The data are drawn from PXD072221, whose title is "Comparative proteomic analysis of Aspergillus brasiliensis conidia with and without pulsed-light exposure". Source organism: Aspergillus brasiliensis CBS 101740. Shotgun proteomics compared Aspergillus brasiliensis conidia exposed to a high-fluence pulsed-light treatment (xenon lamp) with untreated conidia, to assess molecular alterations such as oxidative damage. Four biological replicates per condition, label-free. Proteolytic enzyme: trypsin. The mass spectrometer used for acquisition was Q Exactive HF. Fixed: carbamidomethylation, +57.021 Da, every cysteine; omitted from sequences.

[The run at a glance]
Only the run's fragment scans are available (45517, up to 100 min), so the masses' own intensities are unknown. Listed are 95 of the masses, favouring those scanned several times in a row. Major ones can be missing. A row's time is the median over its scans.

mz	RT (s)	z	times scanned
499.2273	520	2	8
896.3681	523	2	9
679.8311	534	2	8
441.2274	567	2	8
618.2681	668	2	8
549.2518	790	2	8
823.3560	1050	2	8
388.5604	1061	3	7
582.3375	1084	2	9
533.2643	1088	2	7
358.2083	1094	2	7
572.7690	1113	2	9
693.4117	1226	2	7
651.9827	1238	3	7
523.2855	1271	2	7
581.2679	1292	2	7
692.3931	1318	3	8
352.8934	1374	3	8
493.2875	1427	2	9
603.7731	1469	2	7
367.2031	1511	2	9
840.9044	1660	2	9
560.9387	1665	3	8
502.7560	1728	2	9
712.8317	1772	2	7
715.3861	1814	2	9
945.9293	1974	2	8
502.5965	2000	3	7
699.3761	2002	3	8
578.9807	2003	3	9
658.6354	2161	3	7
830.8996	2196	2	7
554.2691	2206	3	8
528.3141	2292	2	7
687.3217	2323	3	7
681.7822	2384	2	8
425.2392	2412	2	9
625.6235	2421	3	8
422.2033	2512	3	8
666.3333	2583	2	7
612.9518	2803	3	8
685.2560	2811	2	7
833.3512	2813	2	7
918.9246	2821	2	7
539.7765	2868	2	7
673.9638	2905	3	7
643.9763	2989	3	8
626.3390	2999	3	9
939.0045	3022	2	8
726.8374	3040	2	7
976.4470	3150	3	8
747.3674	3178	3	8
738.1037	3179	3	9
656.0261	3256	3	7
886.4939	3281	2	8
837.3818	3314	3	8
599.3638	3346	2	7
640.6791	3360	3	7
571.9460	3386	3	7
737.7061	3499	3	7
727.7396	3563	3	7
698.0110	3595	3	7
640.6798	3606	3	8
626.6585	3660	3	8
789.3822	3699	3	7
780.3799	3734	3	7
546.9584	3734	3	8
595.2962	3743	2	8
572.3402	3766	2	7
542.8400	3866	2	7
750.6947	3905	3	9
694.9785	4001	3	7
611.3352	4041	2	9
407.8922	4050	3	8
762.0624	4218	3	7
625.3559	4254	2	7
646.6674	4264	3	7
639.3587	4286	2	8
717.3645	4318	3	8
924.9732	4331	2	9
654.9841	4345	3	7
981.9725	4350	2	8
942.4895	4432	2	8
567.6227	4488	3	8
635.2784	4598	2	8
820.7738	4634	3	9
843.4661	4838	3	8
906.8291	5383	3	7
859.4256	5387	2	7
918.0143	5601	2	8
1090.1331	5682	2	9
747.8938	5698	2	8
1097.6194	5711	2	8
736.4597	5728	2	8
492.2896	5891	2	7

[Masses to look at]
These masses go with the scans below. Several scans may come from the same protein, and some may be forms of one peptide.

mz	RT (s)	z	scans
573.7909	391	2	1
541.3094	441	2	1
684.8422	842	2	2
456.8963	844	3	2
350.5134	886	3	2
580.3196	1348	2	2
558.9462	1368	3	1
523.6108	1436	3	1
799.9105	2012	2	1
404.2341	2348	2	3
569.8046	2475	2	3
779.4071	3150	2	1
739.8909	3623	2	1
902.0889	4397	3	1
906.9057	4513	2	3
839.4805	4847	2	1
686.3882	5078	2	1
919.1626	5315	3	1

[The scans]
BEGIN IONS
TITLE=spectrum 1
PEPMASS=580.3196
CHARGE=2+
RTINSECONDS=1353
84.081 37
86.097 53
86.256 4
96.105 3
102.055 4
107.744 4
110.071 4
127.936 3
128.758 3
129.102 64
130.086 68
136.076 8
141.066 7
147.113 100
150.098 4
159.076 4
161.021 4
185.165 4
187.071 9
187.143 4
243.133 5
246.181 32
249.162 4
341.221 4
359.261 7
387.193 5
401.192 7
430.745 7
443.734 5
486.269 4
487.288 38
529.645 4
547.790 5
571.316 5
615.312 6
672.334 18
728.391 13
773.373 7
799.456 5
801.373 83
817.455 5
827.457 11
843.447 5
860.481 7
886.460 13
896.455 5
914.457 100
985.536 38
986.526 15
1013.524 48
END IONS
Fragment assignments: 147.113 y(1)+ | 246.181 y(2)+ | 359.261 y(3)+ | 860.481 y(7)+ | 430.745 y(7)++ | 487.288 y(8)++ | 187.071 b(2)+ | 672.334 b(6)+ | 801.373 b(7)+ | 401.192 b(7)++ | 914.457 b(8)+ | 1013.524 b(9)+ | 129.102 y(1)-H2O+ | 130.086 y(1)-NH3+ | 896.455 b(8)-H2O+ | 159.076 a(2)+ | 773.373 a(7)+ | 886.460 a(8)+ | 985.536 a(9)+ | 571.316 precursor-H2O++ | 243.133 EL internal | 486.269 DITR internal | 84.081 imm(K-NH3) | 86.097 imm(L/I) | 102.055 imm(E)
Assignment: ADITRDELVK, near certain, 99%
Source protein: Stress response protein ish1 (ASPBRDRAFT_125142, A0A1L9UJN0)

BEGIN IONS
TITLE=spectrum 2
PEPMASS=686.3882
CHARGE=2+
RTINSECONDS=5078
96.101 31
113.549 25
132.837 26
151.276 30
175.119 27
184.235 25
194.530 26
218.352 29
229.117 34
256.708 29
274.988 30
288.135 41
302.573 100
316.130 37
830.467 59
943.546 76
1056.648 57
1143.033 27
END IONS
Fragment assignments: 175.119 y(1)+ | 830.467 y(7)+ | 943.546 y(8)+ | 1056.648 y(9)+ | 316.130 b(2)+ | 288.135 a(2)+ | 229.117 DI internal
Assignment: EWLLNDILLSR, very likely, 90%
Source protein: Annexin (ASPBRDRAFT_38696, A0A1L9UX60)

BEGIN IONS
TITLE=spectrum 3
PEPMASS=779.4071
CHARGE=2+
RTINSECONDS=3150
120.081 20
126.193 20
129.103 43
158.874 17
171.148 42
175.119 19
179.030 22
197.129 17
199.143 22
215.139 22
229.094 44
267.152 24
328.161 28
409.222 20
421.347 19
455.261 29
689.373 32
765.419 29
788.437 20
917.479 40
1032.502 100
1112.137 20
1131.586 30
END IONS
Fragment assignments: 175.119 y(1)+ | 689.373 y(6)+ | 788.437 y(7)+ | 917.479 y(8)+ | 1032.502 y(9)+ | 1131.586 y(10)+ | 199.143 b(2)+ | 409.222 b(4)-H2O+ | 171.148 a(2)+ | 229.094 NN internal | 328.161 VNN internal
Assignment: VVNNVDEVCGIIAR, near certain, 99%
Source protein: Annexin (ASPBRDRAFT_38696, A0A1L9UX60)

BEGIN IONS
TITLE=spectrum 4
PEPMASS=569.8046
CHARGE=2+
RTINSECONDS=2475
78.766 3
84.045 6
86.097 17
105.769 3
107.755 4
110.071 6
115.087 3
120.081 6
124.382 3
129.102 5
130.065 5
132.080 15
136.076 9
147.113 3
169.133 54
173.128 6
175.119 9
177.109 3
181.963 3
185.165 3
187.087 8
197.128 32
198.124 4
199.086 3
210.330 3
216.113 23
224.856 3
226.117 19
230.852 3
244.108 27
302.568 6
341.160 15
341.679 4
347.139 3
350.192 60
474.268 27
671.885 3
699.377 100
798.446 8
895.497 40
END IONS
Fragment assignments: 175.119 y(1)+ | 474.268 y(4)+ | 699.377 y(6)+ | 350.192 y(6)++ | 798.446 y(7)+ | 895.497 y(8)+ | 244.108 b(2)+ | 341.160 b(3)+ | 341.679 y(6)-NH3++ | 216.113 a(2)+ | 169.133 PV-CO internal | 197.128 PV internal | 198.124 PQ-CO internal | 226.117 PQ internal | 84.045 imm(Q-NH3)
Assignment: GWPVPQPTTR, near certain, 99%
Source protein: Stress response protein ish1 (ASPBRDRAFT_125142, A0A1L9UJN0)

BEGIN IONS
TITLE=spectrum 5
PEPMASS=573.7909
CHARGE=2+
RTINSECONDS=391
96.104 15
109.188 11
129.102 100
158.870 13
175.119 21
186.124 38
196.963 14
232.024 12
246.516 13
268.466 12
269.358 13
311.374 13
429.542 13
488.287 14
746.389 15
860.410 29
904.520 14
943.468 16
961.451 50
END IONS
Fragment assignments: 175.119 y(1)+ | 488.287 y(4)+ | 860.410 y(7)+ | 961.451 y(8)+ | 186.124 b(2)+
Assignment: GKTDEQALER, very likely, 90%
Source protein: Alpha-aminoadipate reductase (ASPBRDRAFT_30764, A0A1L9UH52)

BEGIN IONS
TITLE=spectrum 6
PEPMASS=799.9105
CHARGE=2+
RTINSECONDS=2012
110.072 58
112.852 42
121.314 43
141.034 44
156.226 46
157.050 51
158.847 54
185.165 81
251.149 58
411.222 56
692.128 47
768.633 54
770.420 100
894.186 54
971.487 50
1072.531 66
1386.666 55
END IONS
Fragment assignments: 770.420 y(7)+ | 971.487 y(9)+ | 1072.531 y(10)+ | 1386.666 y(13)+ | 185.165 a(2)+
Assignment: LVENATSNPEQAIGR, very likely, 90%
Source protein: Alpha-aminoadipate reductase (ASPBRDRAFT_30764, A0A1L9UH52)

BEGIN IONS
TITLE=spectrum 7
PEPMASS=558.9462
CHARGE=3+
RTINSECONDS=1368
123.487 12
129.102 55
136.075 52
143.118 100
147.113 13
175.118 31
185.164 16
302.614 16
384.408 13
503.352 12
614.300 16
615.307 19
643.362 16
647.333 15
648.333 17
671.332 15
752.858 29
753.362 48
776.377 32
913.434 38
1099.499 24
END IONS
Fragment assignments: 175.118 y(1)+ | 647.333 y(5)+ | 776.377 y(6)+ | 913.434 y(7)+ | 1099.499 y(8)+ | 614.300 y(9)++ | 671.332 y(10)++ | 752.858 y(11)++ | 143.118 a(2)+ | 136.075 imm(Y) | 753.362 y(11)++ iso1
Assignment: AVYNKWHETELER, near certain, 99%
Source protein: Stress response protein ish1 (ASPBRDRAFT_125142, A0A1L9UJN0)

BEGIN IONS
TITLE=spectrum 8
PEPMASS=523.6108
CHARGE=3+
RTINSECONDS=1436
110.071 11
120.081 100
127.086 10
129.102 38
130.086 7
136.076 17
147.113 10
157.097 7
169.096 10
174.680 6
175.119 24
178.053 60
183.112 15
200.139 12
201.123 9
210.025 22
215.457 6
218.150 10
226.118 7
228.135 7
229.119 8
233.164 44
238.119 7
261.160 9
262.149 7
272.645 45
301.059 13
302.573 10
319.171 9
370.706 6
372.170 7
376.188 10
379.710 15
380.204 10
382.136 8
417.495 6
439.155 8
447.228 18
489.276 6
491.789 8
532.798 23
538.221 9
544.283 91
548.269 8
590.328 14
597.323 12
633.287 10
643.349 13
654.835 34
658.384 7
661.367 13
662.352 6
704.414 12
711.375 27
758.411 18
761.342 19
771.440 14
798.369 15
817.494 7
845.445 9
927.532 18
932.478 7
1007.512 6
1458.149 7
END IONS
Fragment assignments: 175.119 y(1)+ | 262.149 y(2)+ | 319.171 y(3)+ | 447.228 y(4)+ | 544.283 y(5)+ | 272.645 y(5)++ | 643.349 y(6)+ | 771.440 y(7)+ | 927.532 y(9)+ | 532.798 y(10)++ | 597.323 y(11)++ | 654.835 y(12)++ | 711.375 y(13)++ | 261.160 b(2)+ | 376.188 b(3)+ | 798.369 b(7)+ | 1007.512 b(9)-H2O+ | 233.164 a(2)+ | 129.102 GV-CO internal | 157.097 GV internal | 201.123 LD-CO internal | 226.118 PQ internal | 229.119 LD internal | 382.136 DEH internal | 439.155 DEHG internal | 110.071 imm(H) | 120.081 imm(F)
Assignment: FLDEHGVKVPQGSR, near certain, 99%
Source protein: Stress response protein ish1 (ASPBRDRAFT_125142, A0A1L9UJN0)

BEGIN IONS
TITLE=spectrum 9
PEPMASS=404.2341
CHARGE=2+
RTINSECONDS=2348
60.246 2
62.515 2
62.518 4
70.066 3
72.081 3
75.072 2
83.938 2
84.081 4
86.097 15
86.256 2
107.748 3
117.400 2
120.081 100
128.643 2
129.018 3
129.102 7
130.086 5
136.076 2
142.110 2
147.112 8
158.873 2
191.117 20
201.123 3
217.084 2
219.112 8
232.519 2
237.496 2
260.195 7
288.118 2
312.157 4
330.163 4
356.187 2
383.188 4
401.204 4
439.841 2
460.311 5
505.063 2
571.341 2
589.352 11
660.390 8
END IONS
Fragment assignments: 147.112 y(1)+ | 260.195 y(2)+ | 460.311 y(4)+ | 589.352 y(5)+ | 660.390 y(6)+ | 219.112 b(2)+ | 129.102 y(1)-H2O+ | 130.086 y(1)-NH3+ | 571.341 y(5)-H2O+ | 191.117 a(2)+ | 201.123 SL internal | 288.118 AES internal | 330.163 ESL internal | 401.204 AESL internal | 84.081 imm(K-NH3) | 86.097 imm(L/I) | 120.081 imm(F)
Assignment: FAESLLK, near certain, 99%
Source protein: Malate dehydrogenase (ASPBRDRAFT_29325, A0A1L9ULA4)

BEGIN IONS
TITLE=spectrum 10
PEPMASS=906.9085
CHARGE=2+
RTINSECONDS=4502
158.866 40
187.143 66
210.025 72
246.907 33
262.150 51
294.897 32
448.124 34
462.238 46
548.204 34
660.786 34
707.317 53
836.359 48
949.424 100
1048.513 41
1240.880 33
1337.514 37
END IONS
Fragment assignments: 262.150 y(2)+ | 707.317 y(6)+ | 836.359 y(7)+ | 1048.513 y(9)+
Assignment: AQDSFDTVIEGWSDSR, very likely, 90%
Source protein: Stress response protein ish1 (ASPBRDRAFT_125142, A0A1L9UJN0)

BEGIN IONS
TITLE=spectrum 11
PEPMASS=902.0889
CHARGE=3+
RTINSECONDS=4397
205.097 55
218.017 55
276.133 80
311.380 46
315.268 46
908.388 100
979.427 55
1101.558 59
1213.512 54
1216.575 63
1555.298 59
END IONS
Fragment assignments: 908.388 y(9)+ | 979.427 y(10)+ | 1213.512 y(12)+ | 205.097 b(2)+ | 276.133 b(3)+ | 1101.558 b(10)+
Assignment: GFAAEIDRLQNFESFASNDDSTAAK, very likely, 90%
Source protein: Alpha-aminoadipate reductase (ASPBRDRAFT_30764, A0A1L9UH52)

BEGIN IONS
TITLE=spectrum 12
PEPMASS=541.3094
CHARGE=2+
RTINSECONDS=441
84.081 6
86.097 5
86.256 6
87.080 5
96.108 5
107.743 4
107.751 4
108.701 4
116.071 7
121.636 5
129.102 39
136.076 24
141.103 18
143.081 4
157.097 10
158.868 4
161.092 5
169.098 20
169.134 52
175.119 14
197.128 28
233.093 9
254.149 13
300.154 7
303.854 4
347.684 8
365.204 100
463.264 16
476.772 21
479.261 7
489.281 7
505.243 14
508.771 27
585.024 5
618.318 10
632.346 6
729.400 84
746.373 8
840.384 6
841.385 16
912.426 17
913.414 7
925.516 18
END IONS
Fragment assignments: 175.119 y(1)+ | 632.346 y(5)+ | 729.400 y(6)+ | 365.204 y(6)++ | 925.516 y(8)+ | 463.264 y(8)++ | 157.097 b(2)+ | 254.149 b(3)+ | 129.102 a(2)+ | 169.134 VP-CO internal | 197.128 VP internal | 84.081 imm(K-NH3)
Assignment: GVPVPQSNKR, near certain, 99%
Source protein: Stress response protein ish1 (ASPBRDRAFT_125142, A0A1L9UJN0)

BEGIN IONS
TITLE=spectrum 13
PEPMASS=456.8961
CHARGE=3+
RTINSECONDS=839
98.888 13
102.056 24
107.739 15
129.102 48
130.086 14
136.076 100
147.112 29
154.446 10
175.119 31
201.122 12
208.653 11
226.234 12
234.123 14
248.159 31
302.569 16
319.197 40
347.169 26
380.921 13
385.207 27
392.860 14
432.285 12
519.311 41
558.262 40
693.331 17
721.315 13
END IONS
Fragment assignments: 147.112 y(1)+ | 248.159 y(2)+ | 319.197 y(3)+ | 519.311 y(5)+ | 558.262 b(5)+ | 129.102 y(1)-H2O+ | 130.086 y(1)-NH3+ | 201.122 SI internal | 102.056 imm(E) | 136.076 imm(Y)
Assignment: SARENYESIATK, near certain, 99%
Source protein: Stress response protein ish1 (ASPBRDRAFT_125142, A0A1L9UJN0)

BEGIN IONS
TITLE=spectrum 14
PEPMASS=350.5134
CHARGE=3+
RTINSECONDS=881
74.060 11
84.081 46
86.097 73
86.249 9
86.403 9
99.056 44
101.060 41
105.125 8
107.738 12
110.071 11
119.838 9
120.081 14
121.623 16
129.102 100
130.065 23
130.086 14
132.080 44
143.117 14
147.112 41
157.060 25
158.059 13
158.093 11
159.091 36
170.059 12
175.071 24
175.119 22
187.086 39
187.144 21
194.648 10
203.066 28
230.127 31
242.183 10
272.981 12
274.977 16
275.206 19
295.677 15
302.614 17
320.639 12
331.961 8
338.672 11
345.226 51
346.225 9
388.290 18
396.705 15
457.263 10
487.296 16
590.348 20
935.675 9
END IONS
Fragment assignments: 147.112 y(1)+ | 74.060 y(1)++ | 275.206 y(2)+ | 388.290 y(3)+ | 194.648 y(3)++ | 590.348 y(5)+ | 295.677 y(5)++ | 396.705 y(7)++ | 129.102 y(1)-H2O+ | 130.086 y(1)-NH3+ | 230.127 a(2)+ | 84.081 imm(K-NH3) | 86.097 imm(L/I) | 159.091 imm(W)
Assignment: AWSDSDLKK, near certain, 99%
Source protein: Stress response protein ish1 (ASPBRDRAFT_125142, A0A1L9UJN0)

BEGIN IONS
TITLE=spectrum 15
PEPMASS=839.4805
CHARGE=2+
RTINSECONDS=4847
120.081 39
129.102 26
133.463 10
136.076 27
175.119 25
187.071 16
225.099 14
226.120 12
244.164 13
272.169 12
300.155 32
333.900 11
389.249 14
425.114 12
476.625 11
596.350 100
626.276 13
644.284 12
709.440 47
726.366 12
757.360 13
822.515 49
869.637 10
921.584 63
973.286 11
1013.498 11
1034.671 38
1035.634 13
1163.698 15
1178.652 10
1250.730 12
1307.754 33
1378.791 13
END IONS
Fragment assignments: 175.119 y(1)+ | 272.169 y(2)+ | 596.350 y(6)+ | 709.440 y(7)+ | 822.515 y(8)+ | 921.584 y(9)+ | 1034.671 y(10)+ | 1163.698 y(11)+ | 1250.730 y(12)+ | 1307.754 y(13)+ | 1378.791 y(14)+ | 187.071 b(2)+ | 300.155 b(3)+ | 644.284 b(7)+ | 757.360 b(8)+ | 626.276 b(7)-H2O+ | 226.120 PAG internal
Assignment: DALAGSEIVLIPAGVPR, near certain, 99%
Source protein: Malate dehydrogenase (ASPBRDRAFT_29325, A0A1L9ULA4)

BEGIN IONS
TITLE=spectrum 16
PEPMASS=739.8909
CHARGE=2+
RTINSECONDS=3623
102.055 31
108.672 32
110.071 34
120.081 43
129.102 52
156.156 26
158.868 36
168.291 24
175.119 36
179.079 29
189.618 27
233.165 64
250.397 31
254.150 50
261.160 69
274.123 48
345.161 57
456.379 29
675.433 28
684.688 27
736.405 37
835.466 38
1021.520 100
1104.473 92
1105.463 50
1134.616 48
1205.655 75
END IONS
Fragment assignments: 175.119 y(1)+ | 736.405 y(6)+ | 835.466 y(7)+ | 1021.520 y(9)+ | 1134.616 y(10)+ | 1205.655 y(11)+ | 274.123 b(2)+ | 345.161 b(3)+ | 102.055 imm(E)
Assignment: ICAIGEVGEIYVR, near certain, 99%
Source protein: Alpha-aminoadipate reductase (ASPBRDRAFT_30764, A0A1L9UH52)

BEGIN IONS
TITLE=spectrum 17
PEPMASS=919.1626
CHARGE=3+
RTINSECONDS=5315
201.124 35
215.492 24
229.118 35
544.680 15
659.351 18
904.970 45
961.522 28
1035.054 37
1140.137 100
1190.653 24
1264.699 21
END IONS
Fragment assignments: 659.351 y(5)+ | 904.970 y(16)++ | 961.522 y(17)++ | 1035.054 y(18)++ | 1140.137 y(20)++ | 1190.653 y(21)++ | 229.118 b(2)+ | 201.124 a(2)+
Assignment: DIFTPLFLGAQLLVPAREDIQNER, very likely, 90%
Source protein: Alpha-aminoadipate reductase (ASPBRDRAFT_30764, A0A1L9UH52)

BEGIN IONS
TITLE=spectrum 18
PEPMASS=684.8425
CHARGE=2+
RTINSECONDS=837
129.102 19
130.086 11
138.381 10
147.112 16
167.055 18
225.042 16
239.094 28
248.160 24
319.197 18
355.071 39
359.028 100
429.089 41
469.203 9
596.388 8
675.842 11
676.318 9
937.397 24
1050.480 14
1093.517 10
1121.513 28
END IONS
The same neutral mass as scan 13, at another charge and at about the same time. Recurring here: scan 13's y(1)+, y(2)+ and y(3)+.
Fragment assignments: 147.112 y(1)+ | 248.160 y(2)+ | 319.197 y(3)+ | 937.397 b(8)+ | 469.203 b(8)++ | 1050.480 b(9)+ | 1121.513 b(10)+ | 129.102 y(1)-H2O+ | 130.086 y(1)-NH3+ | 1093.517 a(10)+
Assignment: SARENYESIATK, very likely, 90%
Source protein: Stress response protein ish1 (ASPBRDRAFT_125142, A0A1L9UJN0)

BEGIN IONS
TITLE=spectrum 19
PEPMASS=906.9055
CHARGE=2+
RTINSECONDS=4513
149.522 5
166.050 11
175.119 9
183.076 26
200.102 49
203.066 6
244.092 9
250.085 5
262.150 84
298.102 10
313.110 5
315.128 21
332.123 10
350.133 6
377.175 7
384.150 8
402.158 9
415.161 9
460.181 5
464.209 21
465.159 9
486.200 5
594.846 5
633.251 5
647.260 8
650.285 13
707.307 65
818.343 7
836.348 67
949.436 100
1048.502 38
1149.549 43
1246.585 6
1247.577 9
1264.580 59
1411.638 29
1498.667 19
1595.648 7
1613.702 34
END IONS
The same precursor as scan 10 and at about the same time. Recurring here: scan 10's y(2)+, y(6)+, y(7)+ and y(9)+.
Fragment assignments: 175.119 y(1)+ | 262.150 y(2)+ | 377.175 y(3)+ | 464.209 y(4)+ | 650.285 y(5)+ | 707.307 y(6)+ | 836.348 y(7)+ | 949.436 y(8)+ | 1048.502 y(9)+ | 1149.549 y(10)+ | 1264.580 y(11)+ | 1411.638 y(12)+ | 1498.667 y(13)+ | 1613.702 y(14)+ | 200.102 b(2)+ | 315.128 b(3)+ | 402.158 b(4)+ | 633.251 y(5)-NH3+ | 818.343 y(7)-H2O+ | 183.076 b(2)-NH3+ | 298.102 b(3)-NH3+ | 384.150 b(4)-H2O+ | 203.066 DS internal | 244.092 QD internal | 332.123 DSF-H2O internal | 350.133 DSF internal | 460.181 EGWS internal | 465.159 DSFD internal
Assignment: AQDSFDTVIEGWSDSR, near certain, 99%
Source protein: Stress response protein ish1 (ASPBRDRAFT_125142, A0A1L9UJN0)

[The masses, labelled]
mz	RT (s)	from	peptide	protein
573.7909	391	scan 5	GKTDEQALER	Alpha-aminoadipate reductase (A0A1L9UH52)
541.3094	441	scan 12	GVPVPQSNKR	Stress response protein ish1 (A0A1L9UJN0)
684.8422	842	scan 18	SARENYESIATK	Stress response protein ish1 (A0A1L9UJN0)
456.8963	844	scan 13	SARENYESIATK	Stress response protein ish1 (A0A1L9UJN0)
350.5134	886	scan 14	AWSDSDLKK	Stress response protein ish1 (A0A1L9UJN0)
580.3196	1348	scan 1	ADITRDELVK	Stress response protein ish1 (A0A1L9UJN0)
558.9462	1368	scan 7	AVYNKWHETELER	Stress response protein ish1 (A0A1L9UJN0)
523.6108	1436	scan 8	FLDEHGVKVPQGSR	Stress response protein ish1 (A0A1L9UJN0)
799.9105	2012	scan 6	LVENATSNPEQAIGR	Alpha-aminoadipate reductase (A0A1L9UH52)
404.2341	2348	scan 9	FAESLLK	Malate dehydrogenase (A0A1L9ULA4)
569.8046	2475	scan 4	GWPVPQPTTR	Stress response protein ish1 (A0A1L9UJN0)
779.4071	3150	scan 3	VVNNVDEVCGIIAR	Annexin (A0A1L9UX60)
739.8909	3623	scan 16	ICAIGEVGEIYVR	Alpha-aminoadipate reductase (A0A1L9UH52)
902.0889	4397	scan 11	GFAAEIDRLQNFESFASNDDSTAAK	Alpha-aminoadipate reductase (A0A1L9UH52)
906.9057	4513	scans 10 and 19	AQDSFDTVIEGWSDSR	Stress response protein ish1 (A0A1L9UJN0)
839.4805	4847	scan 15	DALAGSEIVLIPAGVPR	Malate dehydrogenase (A0A1L9ULA4)
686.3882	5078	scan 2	EWLLNDILLSR	Annexin (A0A1L9UX60)
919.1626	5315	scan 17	DIFTPLFLGAQLLVPAREDIQNER	Alpha-aminoadipate reductase (A0A1L9UH52)

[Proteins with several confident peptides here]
- Scans 1, 4, 7, 8, 10, 12, 13, 14, 18 and 19: 8 peptides of Stress response protein ish1 (ASPBRDRAFT_125142, A0A1L9UJN0). These scans cover residues 28-40, 124-135, 164-173, 216-238, 294-309, 318-327 and 373-382 of its 527 residues.
- Scans 2 and 3: 2 peptides of Annexin (ASPBRDRAFT_38696, A0A1L9UX60). These scans cover residues 236-246 and 317-330 of its 449 residues.
- Scans 5, 6, 11, 16 and 17: 5 peptides of Alpha-aminoadipate reductase (ASPBRDRAFT_30764, A0A1L9UH52). These scans cover residues 223-237, 499-522, 640-652, 942-966 and 1043-1052 of its 1430 residues.
- Scans 9 and 15: 2 peptides of Malate dehydrogenase (ASPBRDRAFT_29325, A0A1L9ULA4). These scans cover residues 88-104 and 257-263 of its 340 residues.